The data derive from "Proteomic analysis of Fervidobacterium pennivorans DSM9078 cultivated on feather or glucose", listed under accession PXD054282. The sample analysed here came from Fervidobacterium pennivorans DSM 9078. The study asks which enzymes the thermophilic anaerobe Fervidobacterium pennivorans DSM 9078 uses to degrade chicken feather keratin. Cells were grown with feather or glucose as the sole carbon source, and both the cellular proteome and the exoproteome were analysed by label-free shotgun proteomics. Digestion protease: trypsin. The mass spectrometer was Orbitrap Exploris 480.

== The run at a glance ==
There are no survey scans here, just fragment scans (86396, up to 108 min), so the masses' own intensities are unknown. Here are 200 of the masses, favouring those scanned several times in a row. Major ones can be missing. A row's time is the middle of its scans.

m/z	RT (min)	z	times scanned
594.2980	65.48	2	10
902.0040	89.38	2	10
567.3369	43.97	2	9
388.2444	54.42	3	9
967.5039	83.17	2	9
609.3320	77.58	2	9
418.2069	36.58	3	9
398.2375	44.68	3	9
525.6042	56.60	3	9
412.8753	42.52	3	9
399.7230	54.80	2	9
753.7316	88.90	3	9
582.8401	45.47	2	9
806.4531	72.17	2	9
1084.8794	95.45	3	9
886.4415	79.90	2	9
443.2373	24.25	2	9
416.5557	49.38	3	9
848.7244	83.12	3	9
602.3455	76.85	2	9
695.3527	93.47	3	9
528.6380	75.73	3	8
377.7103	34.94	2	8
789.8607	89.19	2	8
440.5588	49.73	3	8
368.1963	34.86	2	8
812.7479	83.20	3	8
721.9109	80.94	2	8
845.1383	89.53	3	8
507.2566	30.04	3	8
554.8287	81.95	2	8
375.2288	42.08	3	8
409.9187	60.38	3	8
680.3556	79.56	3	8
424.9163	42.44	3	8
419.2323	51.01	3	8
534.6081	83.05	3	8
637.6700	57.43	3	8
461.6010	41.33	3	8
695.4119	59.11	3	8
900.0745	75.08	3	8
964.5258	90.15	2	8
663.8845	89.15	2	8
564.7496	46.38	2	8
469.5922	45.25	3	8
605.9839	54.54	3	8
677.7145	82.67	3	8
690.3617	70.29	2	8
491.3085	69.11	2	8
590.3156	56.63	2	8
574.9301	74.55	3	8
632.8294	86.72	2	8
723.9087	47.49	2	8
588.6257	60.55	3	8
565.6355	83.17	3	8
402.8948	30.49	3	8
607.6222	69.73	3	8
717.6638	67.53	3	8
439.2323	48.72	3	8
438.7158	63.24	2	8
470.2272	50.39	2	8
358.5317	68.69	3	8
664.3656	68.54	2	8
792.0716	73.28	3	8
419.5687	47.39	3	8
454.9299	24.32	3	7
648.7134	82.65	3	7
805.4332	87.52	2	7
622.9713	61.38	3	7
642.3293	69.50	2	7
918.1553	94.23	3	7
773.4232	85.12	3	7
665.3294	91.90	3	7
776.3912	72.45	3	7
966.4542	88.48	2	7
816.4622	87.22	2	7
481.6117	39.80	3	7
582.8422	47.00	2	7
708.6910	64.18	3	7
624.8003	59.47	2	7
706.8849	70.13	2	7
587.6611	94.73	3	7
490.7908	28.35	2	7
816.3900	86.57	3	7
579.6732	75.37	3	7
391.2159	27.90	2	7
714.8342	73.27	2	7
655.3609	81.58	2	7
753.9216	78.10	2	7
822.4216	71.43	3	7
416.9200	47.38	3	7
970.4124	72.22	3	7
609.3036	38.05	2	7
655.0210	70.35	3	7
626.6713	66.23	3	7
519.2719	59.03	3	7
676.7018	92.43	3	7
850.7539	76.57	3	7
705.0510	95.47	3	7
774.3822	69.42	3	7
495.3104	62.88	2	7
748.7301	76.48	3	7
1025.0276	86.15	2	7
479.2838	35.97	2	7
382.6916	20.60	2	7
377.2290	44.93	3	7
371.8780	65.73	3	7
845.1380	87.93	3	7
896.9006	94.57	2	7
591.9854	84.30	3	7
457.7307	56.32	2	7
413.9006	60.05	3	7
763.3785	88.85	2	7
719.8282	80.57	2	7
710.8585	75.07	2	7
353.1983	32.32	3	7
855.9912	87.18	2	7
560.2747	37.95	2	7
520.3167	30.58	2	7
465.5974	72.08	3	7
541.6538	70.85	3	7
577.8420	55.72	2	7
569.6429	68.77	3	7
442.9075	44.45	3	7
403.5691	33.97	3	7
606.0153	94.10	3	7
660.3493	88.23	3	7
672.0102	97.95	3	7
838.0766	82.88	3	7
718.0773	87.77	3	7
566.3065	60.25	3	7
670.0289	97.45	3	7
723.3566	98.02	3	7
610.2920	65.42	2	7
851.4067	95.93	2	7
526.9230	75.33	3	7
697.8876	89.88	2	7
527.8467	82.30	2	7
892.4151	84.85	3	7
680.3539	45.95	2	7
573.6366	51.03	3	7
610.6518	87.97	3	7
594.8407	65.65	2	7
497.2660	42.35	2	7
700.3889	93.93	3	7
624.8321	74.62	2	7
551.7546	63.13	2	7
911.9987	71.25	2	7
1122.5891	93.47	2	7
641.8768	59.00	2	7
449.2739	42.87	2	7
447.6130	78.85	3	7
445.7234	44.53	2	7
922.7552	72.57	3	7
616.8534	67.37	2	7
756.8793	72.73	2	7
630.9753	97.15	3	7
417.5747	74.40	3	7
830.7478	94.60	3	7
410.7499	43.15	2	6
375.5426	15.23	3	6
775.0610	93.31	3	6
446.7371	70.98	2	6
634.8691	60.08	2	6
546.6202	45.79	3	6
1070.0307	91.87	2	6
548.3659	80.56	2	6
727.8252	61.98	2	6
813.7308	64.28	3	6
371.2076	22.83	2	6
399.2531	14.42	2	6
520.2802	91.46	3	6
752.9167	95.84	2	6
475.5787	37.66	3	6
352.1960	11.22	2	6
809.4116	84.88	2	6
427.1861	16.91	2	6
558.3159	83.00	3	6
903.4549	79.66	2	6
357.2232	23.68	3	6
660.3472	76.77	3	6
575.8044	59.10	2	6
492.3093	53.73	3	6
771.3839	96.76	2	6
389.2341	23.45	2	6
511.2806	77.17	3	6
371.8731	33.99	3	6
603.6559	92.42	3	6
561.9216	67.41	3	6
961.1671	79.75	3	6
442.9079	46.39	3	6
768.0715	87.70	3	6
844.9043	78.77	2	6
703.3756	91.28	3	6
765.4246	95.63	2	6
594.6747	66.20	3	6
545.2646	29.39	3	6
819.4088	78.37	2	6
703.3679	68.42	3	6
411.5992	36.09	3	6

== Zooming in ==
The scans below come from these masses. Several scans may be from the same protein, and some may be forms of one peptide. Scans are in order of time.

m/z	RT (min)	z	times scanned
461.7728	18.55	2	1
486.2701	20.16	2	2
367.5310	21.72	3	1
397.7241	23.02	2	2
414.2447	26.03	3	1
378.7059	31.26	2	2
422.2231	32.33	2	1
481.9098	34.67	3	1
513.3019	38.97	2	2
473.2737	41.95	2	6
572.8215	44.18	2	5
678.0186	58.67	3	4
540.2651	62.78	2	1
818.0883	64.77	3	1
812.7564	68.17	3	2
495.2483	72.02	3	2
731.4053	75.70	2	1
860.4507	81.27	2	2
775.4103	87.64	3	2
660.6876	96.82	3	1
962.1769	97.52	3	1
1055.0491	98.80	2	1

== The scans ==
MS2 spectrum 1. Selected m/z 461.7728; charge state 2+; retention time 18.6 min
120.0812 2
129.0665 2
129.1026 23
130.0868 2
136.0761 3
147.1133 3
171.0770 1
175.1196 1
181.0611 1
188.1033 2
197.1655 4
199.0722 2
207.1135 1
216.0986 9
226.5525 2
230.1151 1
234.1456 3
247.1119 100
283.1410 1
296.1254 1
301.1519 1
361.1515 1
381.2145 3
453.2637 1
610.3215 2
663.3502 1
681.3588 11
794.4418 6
Best match: KIATQFSK, 0.99
Interpreted peaks:
120.0812,imm. F
129.1026,y1-H2O
130.0868,y1-NH3
147.1133,y1
234.1456,y2
381.2145,y3
453.2637,precursor-NH3^2+
610.3215,y5
663.3502,y6-H2O
681.3588,y6
794.4418,y7

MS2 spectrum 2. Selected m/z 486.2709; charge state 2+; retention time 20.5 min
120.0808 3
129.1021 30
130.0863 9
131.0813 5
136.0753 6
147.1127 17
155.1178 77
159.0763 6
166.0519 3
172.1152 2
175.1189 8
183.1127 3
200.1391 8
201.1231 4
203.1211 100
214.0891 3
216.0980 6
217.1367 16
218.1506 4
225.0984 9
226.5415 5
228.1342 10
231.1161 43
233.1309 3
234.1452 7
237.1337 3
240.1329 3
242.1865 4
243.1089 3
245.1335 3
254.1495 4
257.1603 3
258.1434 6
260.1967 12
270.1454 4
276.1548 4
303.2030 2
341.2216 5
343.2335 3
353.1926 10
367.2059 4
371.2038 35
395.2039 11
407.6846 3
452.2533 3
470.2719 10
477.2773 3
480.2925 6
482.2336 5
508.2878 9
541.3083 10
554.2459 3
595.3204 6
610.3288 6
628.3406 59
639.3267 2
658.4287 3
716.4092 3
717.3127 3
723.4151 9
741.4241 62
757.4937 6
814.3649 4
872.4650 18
Best match: VMISAVHSK, 0.99
Interpreted peaks:
129.1021,y1-H2O
130.0863,y1-NH3
131.0813,internal-SA-CO
147.1127,y1
159.0763,internal-SA
183.1127,internal-IS-H2O
201.1231,internal-IS
203.1211,a2
217.1367,internal-MI-CO
225.0984,internal-HS
231.1161,b2
234.1452,y2
237.1337,internal-VH
240.1329,internal-SAV-H2O
245.1335,internal-MI
258.1434,internal-SAV
353.1926,y3-H2O
371.2038,y3
395.2039,internal-SAVH
470.2719,y4
541.3083,y5
610.3288,y6-H2O
628.3406,y6
723.4151,y7-H2O
741.4241,y7
872.4650,y8

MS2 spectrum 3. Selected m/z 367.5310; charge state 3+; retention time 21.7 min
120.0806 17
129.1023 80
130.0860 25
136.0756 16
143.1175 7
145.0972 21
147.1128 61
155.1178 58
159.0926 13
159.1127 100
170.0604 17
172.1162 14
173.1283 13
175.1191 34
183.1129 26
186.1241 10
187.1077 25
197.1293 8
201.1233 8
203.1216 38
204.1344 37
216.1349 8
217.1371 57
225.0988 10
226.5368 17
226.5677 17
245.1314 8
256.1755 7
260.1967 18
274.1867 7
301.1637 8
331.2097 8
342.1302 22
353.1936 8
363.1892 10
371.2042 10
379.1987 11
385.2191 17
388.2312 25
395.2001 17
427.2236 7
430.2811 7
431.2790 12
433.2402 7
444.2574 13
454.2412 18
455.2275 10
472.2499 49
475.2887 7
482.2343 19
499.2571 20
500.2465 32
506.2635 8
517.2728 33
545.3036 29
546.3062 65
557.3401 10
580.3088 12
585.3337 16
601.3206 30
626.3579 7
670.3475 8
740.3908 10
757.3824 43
Relative to scan 2, the neutral mass is about 129.04 Da heavier. Shifted by that mass: that scan's y2 to 363.1892 (y3 here), y3 to 500.2465 (y4 here), y5 to 670.3475 (y6 here), y6 to 757.3824 (y7 here).
Best match: VMISAVHSKE, 0.55; anything else, 0.45
Interpreted peaks:
203.1216,a2
363.1892,y3
379.1987,y7^2+
427.2236,y8-NH3^2+
482.2343,y4-H2O
500.2465,y4
670.3475,y6
757.3824,y7

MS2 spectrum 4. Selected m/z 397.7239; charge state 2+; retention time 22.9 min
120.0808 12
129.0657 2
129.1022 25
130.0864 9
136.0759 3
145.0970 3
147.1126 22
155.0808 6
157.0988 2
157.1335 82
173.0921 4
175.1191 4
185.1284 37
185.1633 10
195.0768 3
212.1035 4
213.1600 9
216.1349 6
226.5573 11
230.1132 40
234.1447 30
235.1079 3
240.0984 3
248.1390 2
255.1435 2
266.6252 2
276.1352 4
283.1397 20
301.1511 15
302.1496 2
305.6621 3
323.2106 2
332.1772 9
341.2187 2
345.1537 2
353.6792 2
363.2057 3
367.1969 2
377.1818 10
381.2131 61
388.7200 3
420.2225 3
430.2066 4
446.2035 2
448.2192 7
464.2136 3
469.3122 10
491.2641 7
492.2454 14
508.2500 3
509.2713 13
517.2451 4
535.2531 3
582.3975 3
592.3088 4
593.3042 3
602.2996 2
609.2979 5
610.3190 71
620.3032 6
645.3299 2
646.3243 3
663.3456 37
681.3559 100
Relative to scan 1, this peptide measures about 128.10 Da lighter. Recurring here: that scan's y1, y2, y3, y5 and y6.
Best match: IATQFSK, 0.99
Interpreted peaks:
120.0808,imm. F
129.1022,y1-H2O
130.0864,y1-NH3
145.0970,internal-AT-CO
147.1126,y1
155.0808,internal-AT-H2O
157.1335,a2
173.0921,internal-AT
185.1284,b2
212.1035,internal-TQ-H2O
216.1349,y2-H2O
230.1132,internal-TQ
234.1447,y2
235.1079,internal-FS
248.1390,internal-QF-CO
276.1352,internal-QF
283.1397,internal-ATQ-H2O
301.1511,internal-ATQ
305.6621,y5^2+
332.1772,y6-H2O^2+
363.2057,y3-H2O
377.1818,internal-TQF
381.2131,y3
388.7200,precursor-H2O^2+
448.2192,internal-ATQF
464.2136,internal-TQFS
491.2641,y4-H2O
492.2454,y4-NH3
509.2713,y4
592.3088,y5-H2O
610.3190,y5
663.3456,y6-H2O
681.3559,y6

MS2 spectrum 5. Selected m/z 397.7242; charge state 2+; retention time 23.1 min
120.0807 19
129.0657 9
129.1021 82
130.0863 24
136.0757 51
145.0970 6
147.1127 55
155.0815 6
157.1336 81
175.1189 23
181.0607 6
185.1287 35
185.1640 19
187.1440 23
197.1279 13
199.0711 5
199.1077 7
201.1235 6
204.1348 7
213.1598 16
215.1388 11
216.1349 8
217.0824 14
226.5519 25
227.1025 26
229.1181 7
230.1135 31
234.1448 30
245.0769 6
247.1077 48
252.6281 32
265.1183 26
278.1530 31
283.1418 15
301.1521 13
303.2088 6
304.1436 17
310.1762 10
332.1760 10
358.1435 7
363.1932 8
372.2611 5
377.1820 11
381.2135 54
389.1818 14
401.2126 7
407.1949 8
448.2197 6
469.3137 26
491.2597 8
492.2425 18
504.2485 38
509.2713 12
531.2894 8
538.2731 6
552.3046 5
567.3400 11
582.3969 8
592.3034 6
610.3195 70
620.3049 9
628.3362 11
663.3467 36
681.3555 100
The same precursor as scan 4 and at about the same time. Recurring here: that scan's b2, y1, y2, y3, y4, y5 and y6.
Best match: IATQFSK, 0.99
Interpreted peaks:
120.0807,imm. F
129.1021,y1-H2O
130.0863,y1-NH3
147.1127,y1
157.1336,a2
185.1287,b2
216.1349,y2-H2O
230.1135,internal-TQ
234.1448,y2
283.1418,internal-ATQ-H2O
301.1521,internal-ATQ
332.1760,y6-H2O^2+
377.1820,internal-TQF
381.2135,y3
448.2197,internal-ATQF
491.2597,y4-H2O
492.2425,y4-NH3
509.2713,y4
592.3034,y5-H2O
610.3195,y5
663.3467,y6-H2O
681.3555,y6

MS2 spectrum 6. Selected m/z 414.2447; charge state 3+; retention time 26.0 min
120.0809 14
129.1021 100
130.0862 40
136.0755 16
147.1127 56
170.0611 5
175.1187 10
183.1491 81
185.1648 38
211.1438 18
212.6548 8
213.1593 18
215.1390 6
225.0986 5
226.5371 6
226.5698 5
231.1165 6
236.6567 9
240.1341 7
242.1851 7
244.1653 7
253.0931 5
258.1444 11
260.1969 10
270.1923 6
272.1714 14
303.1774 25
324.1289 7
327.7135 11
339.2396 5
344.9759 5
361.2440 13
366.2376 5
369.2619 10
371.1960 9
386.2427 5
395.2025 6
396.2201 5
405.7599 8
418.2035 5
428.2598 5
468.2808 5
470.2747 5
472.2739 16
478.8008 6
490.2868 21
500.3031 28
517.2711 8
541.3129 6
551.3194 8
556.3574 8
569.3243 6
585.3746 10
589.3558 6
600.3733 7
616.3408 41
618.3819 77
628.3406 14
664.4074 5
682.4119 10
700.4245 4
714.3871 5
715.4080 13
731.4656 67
Against scan 2, this peptide measures about 269.19 Da heavier. Shared peaks include that scan's y1, y4, y5 and y6. Shifted by that mass: that scan's b2 to 500.3031 (b4 here).
Best match: IRVMISAVHSK, 0.99
Interpreted peaks:
129.1021,y1-H2O
130.0862,y1-NH3
147.1127,y1
270.1923,b2
369.2619,b3
470.2747,y4
500.3031,b4
541.3129,y5
628.3406,y6
682.4119,b6-H2O
700.4245,b6

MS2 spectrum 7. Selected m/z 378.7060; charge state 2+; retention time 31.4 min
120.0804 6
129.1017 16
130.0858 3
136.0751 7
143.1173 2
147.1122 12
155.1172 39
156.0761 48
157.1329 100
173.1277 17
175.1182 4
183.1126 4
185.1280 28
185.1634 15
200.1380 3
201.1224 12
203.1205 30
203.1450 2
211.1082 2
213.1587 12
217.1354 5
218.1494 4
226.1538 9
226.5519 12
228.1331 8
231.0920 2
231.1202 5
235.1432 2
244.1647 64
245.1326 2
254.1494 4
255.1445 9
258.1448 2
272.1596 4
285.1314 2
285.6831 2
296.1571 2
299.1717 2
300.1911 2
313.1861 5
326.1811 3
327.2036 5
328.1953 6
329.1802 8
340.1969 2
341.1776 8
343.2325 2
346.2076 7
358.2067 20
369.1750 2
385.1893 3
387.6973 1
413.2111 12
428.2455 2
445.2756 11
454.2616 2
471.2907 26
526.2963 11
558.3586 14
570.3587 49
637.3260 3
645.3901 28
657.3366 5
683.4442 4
Compared with scan 2, this peptide measures about 215.13 Da lighter. Shifted by that mass: scan 2's y3 to 156.0761 (y1 here), y4 to 255.1445 (y2 here), y5 to 326.1811 (y3 here), y6 to 413.2111 (y4 here), y7 to 526.2963 (y5 here).
Best match: VMISAVH, 0.95
Interpreted peaks:
156.0761,y1
203.1205,a2
255.1445,y2
326.1811,y3
413.2111,y4
526.2963,y5
657.3366,y6

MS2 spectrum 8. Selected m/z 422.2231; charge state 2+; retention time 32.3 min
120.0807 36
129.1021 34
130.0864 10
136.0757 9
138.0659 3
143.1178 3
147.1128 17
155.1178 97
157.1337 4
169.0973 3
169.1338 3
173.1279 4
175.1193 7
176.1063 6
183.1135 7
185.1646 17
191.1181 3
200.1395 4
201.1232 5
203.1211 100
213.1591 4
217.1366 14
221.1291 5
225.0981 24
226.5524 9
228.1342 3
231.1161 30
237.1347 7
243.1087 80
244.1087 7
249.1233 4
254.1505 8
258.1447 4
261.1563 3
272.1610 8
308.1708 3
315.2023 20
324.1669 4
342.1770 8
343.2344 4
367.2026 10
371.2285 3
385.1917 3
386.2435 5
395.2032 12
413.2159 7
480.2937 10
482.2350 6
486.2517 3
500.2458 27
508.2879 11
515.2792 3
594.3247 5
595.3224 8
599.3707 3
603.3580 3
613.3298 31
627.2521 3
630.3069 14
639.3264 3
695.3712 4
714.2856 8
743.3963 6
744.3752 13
Against scan 7, the neutral mass is about 87.03 Da heavier. Moved by the same mass: scan 7's y1 to 243.1087 (y2 here), y2 to 342.1770 (y3 here), y3 to 413.2159 (y4 here), y4 to 500.2458 (y5 here), y5 to 613.3298 (y6 here).
Best match: VMISAVHS, 0.99
Interpreted peaks:
173.1279,internal-IS-CO
183.1135,internal-IS-H2O
201.1232,internal-IS
203.1211,a2
225.0981,y2-H2O
231.1161,b2
237.1347,internal-VH
243.1087,y2
254.1505,internal-ISA-H2O
258.1447,internal-SAV
272.1610,internal-ISA
308.1708,internal-AVH
324.1669,y3-H2O
342.1770,y3
371.2285,internal-ISAV
395.2032,y4-H2O
413.2159,y4
482.2350,y5-H2O
500.2458,y5
595.3224,y6-H2O
613.3298,y6
744.3752,y7

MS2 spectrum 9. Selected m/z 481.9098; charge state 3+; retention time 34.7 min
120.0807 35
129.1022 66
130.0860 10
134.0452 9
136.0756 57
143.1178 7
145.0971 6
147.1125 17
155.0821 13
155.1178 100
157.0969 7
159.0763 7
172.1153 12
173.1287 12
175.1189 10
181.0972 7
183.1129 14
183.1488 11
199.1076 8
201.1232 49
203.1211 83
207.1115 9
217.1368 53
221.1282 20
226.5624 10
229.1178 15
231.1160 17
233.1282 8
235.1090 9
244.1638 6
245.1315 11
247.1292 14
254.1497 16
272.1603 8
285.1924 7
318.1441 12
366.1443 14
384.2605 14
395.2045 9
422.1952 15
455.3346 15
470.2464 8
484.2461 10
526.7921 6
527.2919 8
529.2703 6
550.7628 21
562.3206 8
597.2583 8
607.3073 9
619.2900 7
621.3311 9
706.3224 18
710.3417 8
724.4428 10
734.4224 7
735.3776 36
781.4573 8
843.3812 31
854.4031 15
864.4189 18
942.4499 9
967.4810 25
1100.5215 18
Against scan 2, the neutral mass is about 472.18 Da heavier. Shared peaks include scan 2's b2. Moved by the same mass: that scan's y1 to 619.2900 (y5 here), y2 to 706.3224 (y6 here), y3 to 843.3812 (y7 here), y4 to 942.4499 (y8 here), y6 to 1100.5215 (y10 here).
Best match: VMISAVHSKEDLD, 0.99
Interpreted peaks:
134.0452,y1
203.1211,a2
229.1178,y2-H2O
231.1160,b2
247.1292,y2
254.1497,internal-ISA-H2O
272.1603,internal-ISA
395.2045,internal-SAVH
422.1952,y7^2+
550.7628,y10^2+
607.3073,y11^2+
619.2900,y5
706.3224,y6
843.3812,y7
942.4499,y8
1100.5215,y10

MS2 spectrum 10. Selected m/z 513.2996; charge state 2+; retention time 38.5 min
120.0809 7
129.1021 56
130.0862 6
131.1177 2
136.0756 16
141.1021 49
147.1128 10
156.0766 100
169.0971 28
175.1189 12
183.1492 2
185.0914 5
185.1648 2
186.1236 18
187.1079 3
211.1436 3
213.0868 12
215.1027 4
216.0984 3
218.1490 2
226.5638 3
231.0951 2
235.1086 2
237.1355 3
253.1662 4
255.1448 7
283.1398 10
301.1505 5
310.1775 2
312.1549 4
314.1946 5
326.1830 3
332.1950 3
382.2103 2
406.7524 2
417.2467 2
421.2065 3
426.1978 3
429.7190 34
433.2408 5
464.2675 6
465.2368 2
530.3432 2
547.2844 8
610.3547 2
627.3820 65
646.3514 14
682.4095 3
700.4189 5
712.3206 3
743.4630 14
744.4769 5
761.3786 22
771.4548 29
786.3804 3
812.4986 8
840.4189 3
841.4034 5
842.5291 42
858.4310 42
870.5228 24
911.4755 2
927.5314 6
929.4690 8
Best match: IRVMISAVH, 0.30; anything else, 0.70
Interpreted peaks:
156.0766,y1
237.1355,y2-H2O
253.1662,b2-NH3
255.1448,y2
326.1830,y3
682.4095,b6-H2O
700.4189,b6
743.4630,a7
771.4548,b7
842.5291,a8
870.5228,b8

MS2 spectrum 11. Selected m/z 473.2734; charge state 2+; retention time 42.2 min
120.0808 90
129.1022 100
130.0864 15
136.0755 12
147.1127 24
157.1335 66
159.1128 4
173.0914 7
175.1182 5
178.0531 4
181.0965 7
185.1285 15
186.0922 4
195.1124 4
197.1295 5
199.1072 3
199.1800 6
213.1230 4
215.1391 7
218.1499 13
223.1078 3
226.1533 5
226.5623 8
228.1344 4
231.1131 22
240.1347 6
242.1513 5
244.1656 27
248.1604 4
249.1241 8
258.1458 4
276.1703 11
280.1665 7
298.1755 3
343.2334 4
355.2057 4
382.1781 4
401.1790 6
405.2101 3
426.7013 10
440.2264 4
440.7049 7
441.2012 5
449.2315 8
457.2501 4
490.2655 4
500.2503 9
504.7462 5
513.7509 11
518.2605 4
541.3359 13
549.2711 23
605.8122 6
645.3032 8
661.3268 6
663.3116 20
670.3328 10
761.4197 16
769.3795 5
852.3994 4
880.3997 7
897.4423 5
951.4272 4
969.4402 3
Best match: AIGYPTVPK, 0.99
Interpreted peaks:
129.1022,y1-H2O
130.0864,y1-NH3
136.0755,imm. Y
147.1127,y1
157.1335,a2
185.1285,b2
226.1533,y2-H2O
242.1513,b3
244.1656,y2
280.1665,internal-PTV-H2O
298.1755,internal-PTV
343.2334,y3
405.2101,b4
541.3359,y5
761.4197,y7

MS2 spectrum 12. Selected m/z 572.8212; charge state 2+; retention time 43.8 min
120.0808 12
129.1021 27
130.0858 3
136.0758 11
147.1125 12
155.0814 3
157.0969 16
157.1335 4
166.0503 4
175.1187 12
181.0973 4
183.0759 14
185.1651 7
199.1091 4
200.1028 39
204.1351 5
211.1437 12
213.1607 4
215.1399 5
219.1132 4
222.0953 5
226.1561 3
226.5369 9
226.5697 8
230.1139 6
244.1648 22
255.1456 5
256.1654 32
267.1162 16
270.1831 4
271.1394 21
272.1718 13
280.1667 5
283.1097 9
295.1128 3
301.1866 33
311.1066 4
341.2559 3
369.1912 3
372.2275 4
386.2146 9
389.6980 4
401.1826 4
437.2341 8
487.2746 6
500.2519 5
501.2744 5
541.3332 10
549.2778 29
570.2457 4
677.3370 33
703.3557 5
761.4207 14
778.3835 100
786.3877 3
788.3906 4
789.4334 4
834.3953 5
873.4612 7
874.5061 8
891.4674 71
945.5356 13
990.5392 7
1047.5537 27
Relative to scan 11, the neutral mass is about 199.10 Da heavier. The peaks in common include that scan's y1, y2, y5 and y7.
Best match: AQAIGYPTVPK, 0.99
Interpreted peaks:
129.1021,y1-H2O
130.0858,y1-NH3
136.0758,imm. Y
147.1125,y1
183.0759,b2-NH3
200.1028,b2
226.1561,y2-H2O
244.1648,y2
271.1394,b3
541.3332,y5
761.4207,y7
874.5061,y8
945.5356,y9

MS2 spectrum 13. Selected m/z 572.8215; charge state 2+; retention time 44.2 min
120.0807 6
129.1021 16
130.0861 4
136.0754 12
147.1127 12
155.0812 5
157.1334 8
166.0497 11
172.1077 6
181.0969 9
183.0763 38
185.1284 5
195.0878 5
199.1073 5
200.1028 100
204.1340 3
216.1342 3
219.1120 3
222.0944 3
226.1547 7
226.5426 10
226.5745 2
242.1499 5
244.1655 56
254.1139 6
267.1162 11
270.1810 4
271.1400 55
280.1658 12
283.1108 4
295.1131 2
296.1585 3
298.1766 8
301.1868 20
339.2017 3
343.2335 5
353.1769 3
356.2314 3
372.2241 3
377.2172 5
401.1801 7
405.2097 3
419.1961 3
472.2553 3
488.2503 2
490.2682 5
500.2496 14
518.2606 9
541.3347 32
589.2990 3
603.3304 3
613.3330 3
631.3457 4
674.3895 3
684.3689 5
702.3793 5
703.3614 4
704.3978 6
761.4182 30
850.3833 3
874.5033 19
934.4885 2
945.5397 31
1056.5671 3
Same precursor as scan 12 and at about the same time. Shared peaks include that scan's b2, b3, y1, y2, y5, y7, y8 and y9.
Best match: AQAIGYPTVPK, 0.99
Interpreted peaks:
129.1021,y1-H2O
130.0861,y1-NH3
136.0754,imm. Y
147.1127,y1
157.1334,internal-AI-CO
172.1077,a2
181.0969,internal-PT-H2O
183.0763,b2-NH3
185.1284,internal-AI
199.1073,internal-PT
200.1028,b2
226.1547,y2-H2O
242.1499,internal-AIG
244.1655,y2
254.1139,b3-NH3
271.1400,b3
280.1658,internal-PTV-H2O
298.1766,internal-PTV
343.2335,y3
405.2097,internal-AIGY
541.3347,y5
704.3978,y6
761.4182,y7
874.5033,y8
945.5397,y9
1056.5671,y10-NH3

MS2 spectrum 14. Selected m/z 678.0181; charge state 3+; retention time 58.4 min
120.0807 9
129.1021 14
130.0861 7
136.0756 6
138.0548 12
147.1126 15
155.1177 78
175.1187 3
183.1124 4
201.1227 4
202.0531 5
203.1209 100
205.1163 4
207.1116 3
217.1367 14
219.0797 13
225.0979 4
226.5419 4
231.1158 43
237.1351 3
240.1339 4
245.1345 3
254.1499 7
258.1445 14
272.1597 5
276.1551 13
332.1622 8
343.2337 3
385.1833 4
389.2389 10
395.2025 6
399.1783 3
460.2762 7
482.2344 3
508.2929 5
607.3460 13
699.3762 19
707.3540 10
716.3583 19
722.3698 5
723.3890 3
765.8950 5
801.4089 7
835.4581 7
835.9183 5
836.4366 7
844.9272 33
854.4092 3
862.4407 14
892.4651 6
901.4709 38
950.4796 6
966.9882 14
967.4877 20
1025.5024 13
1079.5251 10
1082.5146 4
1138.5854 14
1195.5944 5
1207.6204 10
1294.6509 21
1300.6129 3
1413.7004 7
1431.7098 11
Compared with scan 9, this peptide measures about 588.32 Da heavier. The peaks in common include scan 9's b2. Shifted by that mass: scan 9's y1 to 722.3698 (y6 here), y2 to 835.4581 (y7 here), y5 to 1207.6204 (y10 here), y6 to 1294.6509 (y11 here), y7 to 1431.7098 (y12 here).
Best match: VMISAVHSKEDLDFALEK, 0.99
Interpreted peaks:
120.0807,imm. F
129.1021,y1-H2O
130.0861,y1-NH3
147.1126,y1
183.1124,internal-IS-H2O
201.1227,internal-IS
203.1209,a2
225.0979,internal-HS
231.1158,b2
237.1351,internal-VH
254.1499,internal-ISA-H2O
258.1445,y2-H2O
272.1597,internal-ISA
276.1551,y2
389.2389,y3
395.2025,internal-SAVH
460.2762,y4
482.2344,internal-HSKE
607.3460,y5
707.3540,y12-H2O^2+
716.3583,y12^2+
722.3698,y6
765.8950,y13^2+
801.4089,y14^2+
835.4581,y7
835.9183,y15-H2O^2+
844.9272,y15^2+
892.4651,y16-H2O^2+
901.4709,y16^2+
950.4796,y8
966.9882,y17^2+
967.4877,y17^2+ M+1
1079.5251,y9
1207.6204,y10
1294.6509,y11
1413.7004,y12-H2O
1431.7098,y12
Looks chimeric with: AM[Oxidation]LYYPQELGR/2 at m/z 678.83, with y1 175.1187, b2 219.0797, b3 332.1622, y6 699.3762, y7 862.4407, y8 1025.5024, y9 1138.5854

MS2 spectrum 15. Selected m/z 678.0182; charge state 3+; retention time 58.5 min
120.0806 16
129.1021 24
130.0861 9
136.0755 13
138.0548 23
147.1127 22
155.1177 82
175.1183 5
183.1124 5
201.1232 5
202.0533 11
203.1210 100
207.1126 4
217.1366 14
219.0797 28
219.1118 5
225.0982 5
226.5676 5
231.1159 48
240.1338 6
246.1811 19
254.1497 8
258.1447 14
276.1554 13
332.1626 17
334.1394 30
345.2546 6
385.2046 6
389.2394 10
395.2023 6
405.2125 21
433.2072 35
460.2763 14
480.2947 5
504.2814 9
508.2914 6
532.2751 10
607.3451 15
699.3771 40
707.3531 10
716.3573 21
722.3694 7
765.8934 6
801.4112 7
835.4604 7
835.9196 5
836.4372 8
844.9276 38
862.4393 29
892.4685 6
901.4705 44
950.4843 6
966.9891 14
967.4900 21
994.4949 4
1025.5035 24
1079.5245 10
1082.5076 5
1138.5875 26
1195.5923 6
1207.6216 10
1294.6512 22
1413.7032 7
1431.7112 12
The same precursor as scan 14 and at about the same time. Shared peaks include that scan's y11, y12, y12^2+, y13^2+, y14^2+, y15^2+, y16^2+ and y17^2+.
Best match: VMISAVHSKEDLDFALEK, 0.99
Interpreted peaks:
120.0806,imm. F
129.1021,y1-H2O
130.0861,y1-NH3
147.1127,y1
183.1124,internal-IS-H2O
201.1232,internal-IS
203.1210,a2
219.1118,internal-FA
225.0982,internal-HS
231.1159,b2
258.1447,y2-H2O
276.1554,y2
334.1394,internal-DFA
389.2394,y3
395.2023,internal-SAVH
460.2763,y4
607.3451,y5
707.3531,y12-H2O^2+
716.3573,y12^2+
722.3694,y6
765.8934,y13^2+
801.4112,y14^2+
835.4604,y7
835.9196,y15-H2O^2+
844.9276,y15^2+
892.4685,y16-H2O^2+
901.4705,y16^2+
950.4843,y8
966.9891,y17^2+
967.4900,y17^2+ M+1
1079.5245,y9
1207.6216,y10
1294.6512,y11
1413.7032,y12-H2O
1431.7112,y12
Looks chimeric with: AM[Oxidation]LYYPQELGR/2 at m/z 678.83, with y1 175.1183, b2 219.0797, b3 332.1626, y6 699.3771, y7 862.4393, y8 1025.5035, y9 1138.5875

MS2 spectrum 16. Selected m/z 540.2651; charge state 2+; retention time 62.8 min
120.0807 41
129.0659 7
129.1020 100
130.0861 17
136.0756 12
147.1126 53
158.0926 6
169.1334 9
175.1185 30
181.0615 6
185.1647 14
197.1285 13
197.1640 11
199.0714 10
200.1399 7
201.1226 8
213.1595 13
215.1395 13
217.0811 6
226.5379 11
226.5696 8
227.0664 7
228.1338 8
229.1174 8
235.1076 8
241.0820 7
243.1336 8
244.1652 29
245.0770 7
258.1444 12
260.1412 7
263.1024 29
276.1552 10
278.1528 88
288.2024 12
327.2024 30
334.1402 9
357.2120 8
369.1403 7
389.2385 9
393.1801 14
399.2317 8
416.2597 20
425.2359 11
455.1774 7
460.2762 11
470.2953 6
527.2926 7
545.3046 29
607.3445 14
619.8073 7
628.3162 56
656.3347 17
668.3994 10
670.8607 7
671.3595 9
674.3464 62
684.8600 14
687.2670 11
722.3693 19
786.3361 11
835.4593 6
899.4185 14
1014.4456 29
Against scan 14, the neutral mass is about 952.52 Da lighter. Recurring here: scan 14's y1, y2, y3, y4, y5, y6 and y7.
Best match: EDLDFALEK, 0.99
Interpreted peaks:
120.0807,imm. F
129.1020,y1-H2O
130.0861,y1-NH3
147.1126,y1
217.0811,a2
227.0664,b2-H2O
245.0770,b2
258.1444,y2-H2O
276.1552,y2
389.2385,y3
455.1774,b4-H2O
460.2762,y4
607.3445,y5
722.3693,y6
835.4593,y7

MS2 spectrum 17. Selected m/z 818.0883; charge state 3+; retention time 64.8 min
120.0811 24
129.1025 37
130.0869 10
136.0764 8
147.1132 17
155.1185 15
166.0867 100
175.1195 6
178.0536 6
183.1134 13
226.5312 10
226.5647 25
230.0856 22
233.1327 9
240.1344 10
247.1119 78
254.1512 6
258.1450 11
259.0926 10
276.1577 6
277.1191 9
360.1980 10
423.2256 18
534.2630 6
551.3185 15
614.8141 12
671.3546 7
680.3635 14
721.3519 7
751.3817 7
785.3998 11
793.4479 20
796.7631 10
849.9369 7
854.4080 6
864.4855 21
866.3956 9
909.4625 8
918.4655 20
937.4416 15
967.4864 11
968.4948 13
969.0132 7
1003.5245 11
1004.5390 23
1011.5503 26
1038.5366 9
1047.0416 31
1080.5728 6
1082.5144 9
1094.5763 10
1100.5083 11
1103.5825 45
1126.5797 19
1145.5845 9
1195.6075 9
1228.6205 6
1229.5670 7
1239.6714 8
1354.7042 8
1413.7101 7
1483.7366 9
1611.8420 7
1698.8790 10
Best match: VM[Oxidation]ISAVHSKEDLDFALEKFEK, 0.99
Interpreted peaks:
120.0811,imm. F
129.1025,y1-H2O
130.0869,y1-NH3
147.1132,y1
183.1134,b2-CH4SO
247.1119,b2
258.1450,y2-H2O
276.1577,y2
277.1191,internal-FE
360.1980,b3
423.2256,y3
551.3185,y4
680.3635,y5
721.3519,b13^2+
793.4479,y6
849.9369,y14^2+
864.4855,y7
909.4625,y15-H2O^2+
918.4655,y15^2+
1003.5245,y17^2+
1011.5503,y8
1038.5366,y18-NH3^2+
1047.0416,y18^2+
1094.5763,y19-H2O^2+
1103.5825,y19^2+
1126.5797,y9
1239.6714,y10
1354.7042,y11
1483.7366,y12
1611.8420,y13
1698.8790,y14

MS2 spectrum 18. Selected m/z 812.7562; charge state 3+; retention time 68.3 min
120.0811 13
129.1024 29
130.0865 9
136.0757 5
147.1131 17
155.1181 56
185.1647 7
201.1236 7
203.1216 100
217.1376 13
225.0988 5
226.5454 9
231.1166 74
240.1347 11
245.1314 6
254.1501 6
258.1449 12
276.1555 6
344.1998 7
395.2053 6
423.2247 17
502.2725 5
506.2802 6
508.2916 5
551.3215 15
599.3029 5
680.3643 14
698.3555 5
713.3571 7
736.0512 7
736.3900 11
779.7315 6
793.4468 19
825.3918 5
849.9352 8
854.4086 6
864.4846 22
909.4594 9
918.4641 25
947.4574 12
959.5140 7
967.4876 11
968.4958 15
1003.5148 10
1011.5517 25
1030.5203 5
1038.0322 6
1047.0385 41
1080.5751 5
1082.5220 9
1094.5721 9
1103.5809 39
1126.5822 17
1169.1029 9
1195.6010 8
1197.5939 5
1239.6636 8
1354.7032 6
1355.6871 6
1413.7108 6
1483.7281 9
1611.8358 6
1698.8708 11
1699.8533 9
Against scan 17, the neutral mass is about 16.00 Da lighter. The peaks in common include that scan's y12, y13, y14, y14^2+, y15^2+, y17^2+, y18^2+ and y19^2+. Moved by the same mass, divided by the ion's charge: scan 17's b2 to 231.1166, b3 to 344.1998, b13^2+ to 713.3571.
Best match: VMISAVHSKEDLDFALEKFEK, 0.99
Interpreted peaks:
120.0811,imm. F
129.1024,y1-H2O
130.0865,y1-NH3
147.1131,y1
201.1236,internal-IS
203.1216,a2
217.1376,internal-MI-CO
225.0988,internal-HS
231.1166,b2
245.1314,internal-MI
258.1449,y2-H2O
276.1555,y2
344.1998,b3
395.2053,internal-SAVH
423.2247,y3
502.2725,b5
506.2802,y8^2+
551.3215,y4
599.3029,b11^2+
680.3643,y5
698.3555,y18^3+
713.3571,b13^2+
736.0512,y19^3+
736.3900,y19^3+ M+1
779.7315,y20^3+
793.4468,y6
849.9352,y14^2+
864.4846,y7
909.4594,y15-H2O^2+
918.4641,y15^2+
1003.5148,y17^2+
1011.5517,y8
1038.0322,y18-H2O^2+
1047.0385,y18^2+
1094.5721,y19-H2O^2+
1103.5809,y19^2+
1126.5822,y9
1169.1029,y20^2+
1197.5939,b11
1239.6636,y10
1354.7032,y11
1483.7281,y12
1611.8358,y13
1698.8708,y14

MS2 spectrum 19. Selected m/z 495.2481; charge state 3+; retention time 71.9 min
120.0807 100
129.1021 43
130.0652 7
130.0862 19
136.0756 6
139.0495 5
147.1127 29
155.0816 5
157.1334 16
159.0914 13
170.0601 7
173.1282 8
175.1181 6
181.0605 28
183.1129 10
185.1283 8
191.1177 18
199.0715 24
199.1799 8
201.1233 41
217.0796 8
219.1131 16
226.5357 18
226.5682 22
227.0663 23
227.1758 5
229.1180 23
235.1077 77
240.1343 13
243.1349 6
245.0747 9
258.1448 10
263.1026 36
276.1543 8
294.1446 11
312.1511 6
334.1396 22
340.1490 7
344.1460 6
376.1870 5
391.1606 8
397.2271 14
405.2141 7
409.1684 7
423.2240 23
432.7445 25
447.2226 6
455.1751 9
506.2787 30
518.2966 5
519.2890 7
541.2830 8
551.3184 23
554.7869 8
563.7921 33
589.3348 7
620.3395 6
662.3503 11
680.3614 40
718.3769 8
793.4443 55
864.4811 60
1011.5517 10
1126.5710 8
Compared with scan 16, this peptide measures about 404.21 Da heavier. Recurring here: scan 16's b2, y1 and y2. Moved by the same mass: scan 16's y3 to 793.4443 (y6 here), y4 to 864.4811 (y7 here), y5 to 1011.5517 (y8 here), y6 to 1126.5710 (y9 here).
Best match: EDLDFALEKFEK, 0.99
Interpreted peaks:
120.0807,imm. F
129.1021,y1-H2O
130.0862,y1-NH3
147.1127,y1
157.1334,internal-AL-CO
185.1283,internal-AL
191.1177,internal-FA-CO
201.1233,internal-DL-CO
217.0796,a2
219.1131,internal-FA
227.0663,b2-H2O
229.1180,internal-DL
235.1077,internal-DF-CO
243.1349,internal-LE
245.0747,b2
258.1448,y2-H2O
263.1026,internal-DF
276.1543,y2
334.1396,internal-DFA
340.1490,b3-H2O
344.1460,internal-DLD
376.1870,internal-LDF
397.2271,y6^2+
405.2141,y3-H2O
423.2240,y3
432.7445,y7^2+
447.2226,internal-LDFA
455.1751,b4-H2O
506.2787,y8^2+
518.2966,internal-LEKF
551.3184,y4
554.7869,y9-H2O^2+
563.7921,y9^2+
620.3395,y10^2+
662.3503,y5-H2O
680.3614,y5
793.4443,y6
864.4811,y7
1011.5517,y8
1126.5710,y9

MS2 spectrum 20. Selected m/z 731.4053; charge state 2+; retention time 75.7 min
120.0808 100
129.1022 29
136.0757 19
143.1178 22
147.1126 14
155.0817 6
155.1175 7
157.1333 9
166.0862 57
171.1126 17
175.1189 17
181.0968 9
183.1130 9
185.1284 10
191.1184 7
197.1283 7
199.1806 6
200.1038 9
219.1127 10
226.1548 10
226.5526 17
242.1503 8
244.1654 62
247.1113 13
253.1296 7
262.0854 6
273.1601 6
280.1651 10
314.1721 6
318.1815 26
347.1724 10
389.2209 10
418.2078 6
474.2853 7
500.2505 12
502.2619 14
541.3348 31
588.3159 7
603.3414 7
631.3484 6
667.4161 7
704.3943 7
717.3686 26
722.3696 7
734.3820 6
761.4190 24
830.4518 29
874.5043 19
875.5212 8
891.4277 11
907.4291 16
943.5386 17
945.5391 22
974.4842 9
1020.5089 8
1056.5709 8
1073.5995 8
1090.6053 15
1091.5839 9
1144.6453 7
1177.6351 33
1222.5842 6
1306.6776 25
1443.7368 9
Relative to scan 13, this peptide measures about 317.17 Da heavier. The peaks in common include that scan's y1, y2, y5, y6, y7, y8 and y9. Shifted by that mass: that scan's b3 to 588.3159 (b6 here).
Best match: GIFAQAIGYPTVPK, 0.99
Interpreted peaks:
120.0808,imm. F
129.1022,y1-H2O
136.0757,imm. Y
143.1178,a2
147.1126,y1
157.1333,internal-AI-CO
171.1126,b2
185.1284,internal-AI
191.1184,internal-FA-CO
197.1283,internal-VP
200.1038,internal-AQ
219.1127,internal-FA
226.1548,y2-H2O
242.1503,internal-AIG
244.1654,y2
318.1815,b3
347.1724,internal-FAQ
389.2209,b4
418.2078,internal-FAQA
500.2505,b5-NH3
541.3348,y5
588.3159,b6
704.3943,y6
761.4190,y7
874.5043,y8
945.5391,y9
1056.5709,y10-NH3
1073.5995,y10
1144.6453,y11

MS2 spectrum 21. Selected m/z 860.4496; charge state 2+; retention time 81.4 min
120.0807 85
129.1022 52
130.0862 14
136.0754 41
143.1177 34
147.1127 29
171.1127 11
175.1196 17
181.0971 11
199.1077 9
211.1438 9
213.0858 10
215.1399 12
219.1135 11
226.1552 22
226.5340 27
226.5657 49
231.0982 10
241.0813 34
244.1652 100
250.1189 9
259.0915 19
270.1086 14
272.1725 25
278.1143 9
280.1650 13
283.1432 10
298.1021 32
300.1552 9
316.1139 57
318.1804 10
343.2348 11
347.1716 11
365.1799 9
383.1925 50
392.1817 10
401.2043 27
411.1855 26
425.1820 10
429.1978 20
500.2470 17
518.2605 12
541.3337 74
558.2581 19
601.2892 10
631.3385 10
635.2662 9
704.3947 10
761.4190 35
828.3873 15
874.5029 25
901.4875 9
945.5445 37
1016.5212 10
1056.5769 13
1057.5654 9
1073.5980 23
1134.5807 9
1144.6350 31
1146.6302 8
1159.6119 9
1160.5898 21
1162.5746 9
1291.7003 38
Against scan 20, this peptide measures about 258.09 Da heavier. The peaks in common include that scan's y2, y5, y6, y7, y8, y9, y10 and y11. Shifted by that mass: scan 20's b2 to 429.1978 (b4 here).
Best match: EEGIFAQAIGYPTVPK, 0.99
Interpreted peaks:
120.0807,imm. F
129.1022,y1-H2O
130.0862,y1-NH3
136.0754,imm. Y
143.1177,internal-GI-CO
147.1127,y1
171.1127,internal-GI
181.0971,internal-PT-H2O
199.1077,internal-PT
219.1135,internal-FA
226.1552,y2-H2O
231.0982,a2
241.0813,b2-H2O
244.1652,y2
259.0915,b2
298.1021,b3-H2O
300.1552,internal-EGI
316.1139,b3
318.1804,internal-GIF
343.2348,y3
347.1716,internal-FAQ
401.2043,a4
411.1855,b4-H2O
429.1978,b4
541.3337,y5
558.2581,b5-H2O
704.3947,y6
761.4190,y7
828.3873,b8-H2O
874.5029,y8
945.5445,y9
1056.5769,y10-NH3
1073.5980,y10
1144.6350,y11
1291.7003,y12

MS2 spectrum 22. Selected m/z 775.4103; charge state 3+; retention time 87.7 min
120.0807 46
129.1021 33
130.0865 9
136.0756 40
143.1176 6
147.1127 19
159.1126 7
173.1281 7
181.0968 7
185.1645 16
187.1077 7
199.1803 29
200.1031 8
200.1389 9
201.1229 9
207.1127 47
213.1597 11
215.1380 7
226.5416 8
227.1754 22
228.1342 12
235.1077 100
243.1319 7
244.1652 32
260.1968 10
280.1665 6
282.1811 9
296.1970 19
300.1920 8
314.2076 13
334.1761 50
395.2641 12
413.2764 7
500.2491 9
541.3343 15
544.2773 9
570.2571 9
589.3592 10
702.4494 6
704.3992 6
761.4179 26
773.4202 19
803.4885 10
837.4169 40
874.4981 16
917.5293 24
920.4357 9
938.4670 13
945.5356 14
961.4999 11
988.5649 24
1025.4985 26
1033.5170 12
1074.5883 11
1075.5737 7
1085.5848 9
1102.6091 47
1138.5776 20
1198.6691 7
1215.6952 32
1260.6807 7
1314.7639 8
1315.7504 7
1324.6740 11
Against scan 21, this peptide measures about 604.32 Da heavier. The peaks in common include that scan's y1, y2, y5, y6, y7, y8 and y9. Shifted by that mass: scan 21's b3 to 920.4357 (b8 here), b4 to 1033.5170 (b9 here).
Best match: SKELFEEGIFAQAIGYPTVPK, 0.90
Interpreted peaks:
120.0807,imm. F
129.1021,y1-H2O
130.0865,y1-NH3
136.0756,imm. Y
147.1127,y1
244.1652,y2
334.1761,internal-IGY
541.3343,y5
704.3992,y6
761.4179,y7
874.4981,y8
920.4357,b8
945.5356,y9
1033.5170,b9

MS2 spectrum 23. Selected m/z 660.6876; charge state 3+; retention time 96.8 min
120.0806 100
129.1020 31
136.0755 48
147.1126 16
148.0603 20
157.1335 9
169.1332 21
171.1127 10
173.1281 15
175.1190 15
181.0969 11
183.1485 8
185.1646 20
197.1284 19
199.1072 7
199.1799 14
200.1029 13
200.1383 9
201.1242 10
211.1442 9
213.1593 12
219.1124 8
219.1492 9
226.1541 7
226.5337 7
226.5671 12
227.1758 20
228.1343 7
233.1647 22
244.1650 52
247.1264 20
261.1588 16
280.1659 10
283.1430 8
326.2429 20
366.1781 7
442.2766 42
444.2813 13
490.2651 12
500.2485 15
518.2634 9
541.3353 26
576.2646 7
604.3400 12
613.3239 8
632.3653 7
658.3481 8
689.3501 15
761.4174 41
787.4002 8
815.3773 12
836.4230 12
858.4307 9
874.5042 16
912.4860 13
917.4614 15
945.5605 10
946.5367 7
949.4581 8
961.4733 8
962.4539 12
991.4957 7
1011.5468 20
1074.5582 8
Relative to scan 21, the neutral mass is about 260.16 Da heavier. Recurring here: that scan's y1, y2, y5, y7 and y8. Shifted by that mass: scan 21's b3 to 576.2646 (b5 here), b4 to 689.3501 (b6 here).
Best match: LFEEGIFAQAIGYPTVPK, 0.99
Interpreted peaks:
120.0806,imm. F
129.1020,y1-H2O
136.0755,imm. Y
147.1126,y1
226.1541,y2-H2O
233.1647,a2
244.1650,y2
261.1588,b2
444.2813,y4
541.3353,y5
576.2646,b5
689.3501,b6
761.4174,y7
836.4230,b7
874.5042,y8

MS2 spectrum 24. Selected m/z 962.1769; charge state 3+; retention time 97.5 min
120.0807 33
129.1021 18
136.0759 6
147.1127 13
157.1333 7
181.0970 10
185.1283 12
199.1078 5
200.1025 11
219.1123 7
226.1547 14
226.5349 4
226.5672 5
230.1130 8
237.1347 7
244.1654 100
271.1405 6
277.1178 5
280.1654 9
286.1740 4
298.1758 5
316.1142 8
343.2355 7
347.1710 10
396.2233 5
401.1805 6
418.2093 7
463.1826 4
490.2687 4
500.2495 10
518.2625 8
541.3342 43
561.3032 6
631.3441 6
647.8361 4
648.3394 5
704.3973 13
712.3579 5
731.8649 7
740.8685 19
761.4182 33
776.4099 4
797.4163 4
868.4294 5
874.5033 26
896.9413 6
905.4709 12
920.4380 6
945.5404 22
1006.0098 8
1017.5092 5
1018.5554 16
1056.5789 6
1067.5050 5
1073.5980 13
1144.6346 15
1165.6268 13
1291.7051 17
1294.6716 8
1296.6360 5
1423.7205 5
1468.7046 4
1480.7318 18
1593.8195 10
Compared with scan 22, the neutral mass is about 560.30 Da heavier. The peaks in common include scan 22's y1, y2, y5, y6, y7, y8 and y9. Moved by the same mass: that scan's b8 to 1480.7318 (b13 here), b9 to 1593.8195 (b14 here).
Best match: IATQFSKELFEEGIFAQAIGYPTVPK, 0.99
Interpreted peaks:
120.0807,imm. F
129.1021,y1-H2O
136.0759,imm. Y
147.1127,y1
157.1333,a2
181.0970,internal-PT-H2O
185.1283,b2
199.1078,internal-PT
200.1025,internal-AQ
219.1123,internal-FA
226.1547,y2-H2O
230.1130,internal-TQ
244.1654,y2
271.1405,internal-AQA
277.1178,internal-FE
280.1654,internal-PTV-H2O
286.1740,b3
298.1758,internal-PTV
316.1142,internal-EEG
343.2355,y3
347.1710,internal-FAQ
396.2233,b4-H2O
418.2093,internal-FAQA
463.1826,internal-FEEG
541.3342,y5
561.3032,b5
647.8361,b11^2+
648.3394,b6
704.3973,y6
712.3579,b12^2+
731.8649,b13-H2O^2+
740.8685,b13^2+
761.4182,y7
797.4163,b14^2+
874.5033,y8
905.4709,b8
945.5404,y9
1006.0098,b18^2+
1018.5554,b9
1056.5789,y10-NH3
1073.5980,y10
1144.6346,y11
1165.6268,b10
1291.7051,y12
1294.6716,b11
1423.7205,b12
1480.7318,b13
1593.8195,b14

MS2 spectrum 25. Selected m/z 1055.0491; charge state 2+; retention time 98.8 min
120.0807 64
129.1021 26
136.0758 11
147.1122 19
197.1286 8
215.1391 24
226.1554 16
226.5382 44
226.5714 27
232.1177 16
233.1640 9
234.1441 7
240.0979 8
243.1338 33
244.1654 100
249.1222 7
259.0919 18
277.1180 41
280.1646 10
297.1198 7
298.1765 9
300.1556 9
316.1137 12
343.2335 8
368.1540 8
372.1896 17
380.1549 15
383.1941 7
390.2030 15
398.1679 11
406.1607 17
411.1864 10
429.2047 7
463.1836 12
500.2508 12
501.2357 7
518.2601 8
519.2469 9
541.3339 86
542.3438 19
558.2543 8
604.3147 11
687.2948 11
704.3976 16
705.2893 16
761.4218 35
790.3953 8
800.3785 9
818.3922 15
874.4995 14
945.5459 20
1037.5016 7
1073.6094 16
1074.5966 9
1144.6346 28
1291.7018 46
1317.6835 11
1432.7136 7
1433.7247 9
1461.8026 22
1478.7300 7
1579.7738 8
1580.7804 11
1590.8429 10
Relative to scan 23, the neutral mass is about 129.04 Da heavier. Recurring here: scan 23's y1, y2, y5, y7 and y8. Shifted by that mass: that scan's b2 to 390.2030 (b3 here), b6 to 818.3922 (b7 here).
Best match: ELFEEGIFAQAIGYPTVPK, 0.99
Interpreted peaks:
120.0807,imm. F
129.1021,y1-H2O
136.0758,imm. Y
147.1122,y1
197.1286,internal-VP
215.1391,a2
226.1554,y2-H2O
243.1338,b2
244.1654,y2
249.1222,internal-FE-CO
259.0919,internal-EE
277.1180,internal-FE
280.1646,internal-PTV-H2O
298.1765,internal-PTV
300.1556,internal-EGI
316.1137,internal-EEG
343.2335,y3
372.1896,b3-H2O
390.2030,b3
406.1607,internal-FEE
463.1836,internal-FEEG
501.2357,b4-H2O
519.2469,b4
541.3339,y5
687.2948,b6-H2O
704.3976,y6
761.4218,y7
790.3953,a7
800.3785,b7-H2O
818.3922,b7
874.4995,y8
945.5459,y9
1073.6094,y10
1144.6346,y11
1291.7018,y12
1461.8026,y14
1590.8429,y15

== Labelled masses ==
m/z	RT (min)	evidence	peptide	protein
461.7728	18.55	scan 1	KIATQFSK	8-amino-7-ketopelargonate synthase (H9UDV1)
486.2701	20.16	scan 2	VMISAVHSK	8-amino-7-ketopelargonate synthase (H9UDV1)
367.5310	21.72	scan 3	VMISAVHSKE (uncertain)	8-amino-7-ketopelargonate synthase (H9UDV1), if the peptide is right
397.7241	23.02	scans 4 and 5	IATQFSK	8-amino-7-ketopelargonate synthase (H9UDV1)
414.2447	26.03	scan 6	IRVMISAVHSK	8-amino-7-ketopelargonate synthase (H9UDV1)
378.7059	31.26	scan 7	VMISAVH	8-amino-7-ketopelargonate synthase (H9UDV1)
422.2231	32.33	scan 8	VMISAVHS	8-amino-7-ketopelargonate synthase (H9UDV1)
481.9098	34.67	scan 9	VMISAVHSKEDLD	8-amino-7-ketopelargonate synthase (H9UDV1)
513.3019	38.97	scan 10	IRVMISAVH (only a guess)	8-amino-7-ketopelargonate synthase (H9UDV1), if the peptide is right
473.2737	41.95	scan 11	AIGYPTVPK	8-amino-7-ketopelargonate synthase (H9UDV1)
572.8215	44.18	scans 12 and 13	AQAIGYPTVPK	8-amino-7-ketopelargonate synthase (H9UDV1)
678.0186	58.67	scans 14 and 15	VMISAVHSKEDLDFALEK	8-amino-7-ketopelargonate synthase (H9UDV1)
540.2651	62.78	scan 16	EDLDFALEK	8-amino-7-ketopelargonate synthase (H9UDV1)
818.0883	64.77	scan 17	VM[Oxidation]ISAVHSKEDLDFALEKFEK	8-amino-7-ketopelargonate synthase (H9UDV1)
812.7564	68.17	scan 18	VMISAVHSKEDLDFALEKFEK	8-amino-7-ketopelargonate synthase (H9UDV1)
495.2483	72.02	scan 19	EDLDFALEKFEK	8-amino-7-ketopelargonate synthase (H9UDV1)
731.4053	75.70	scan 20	GIFAQAIGYPTVPK	8-amino-7-ketopelargonate synthase (H9UDV1)
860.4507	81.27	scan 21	EEGIFAQAIGYPTVPK	8-amino-7-ketopelargonate synthase (H9UDV1)
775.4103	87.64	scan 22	SKELFEEGIFAQAIGYPTVPK	8-amino-7-ketopelargonate synthase (H9UDV1)
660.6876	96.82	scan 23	LFEEGIFAQAIGYPTVPK	8-amino-7-ketopelargonate synthase (H9UDV1)
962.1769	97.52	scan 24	IATQFSKELFEEGIFAQAIGYPTVPK	8-amino-7-ketopelargonate synthase (H9UDV1)
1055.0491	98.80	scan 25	ELFEEGIFAQAIGYPTVPK	8-amino-7-ketopelargonate synthase (H9UDV1)

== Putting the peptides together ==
- Scans 1, 2, 4, 5, 6, 7, 8, 9, 11, 12, 13, 14, 15, 16, 17, 18, 19, 20, 21, 22, 23, 24 and 25: 19 peptides of 8-amino-7-ketopelargonate synthase (Ferpe_1636, H9UDV1). These scans cover residues 334-360 and 365-387 of its 395 residues. Scans 3 and 10 may belong here too.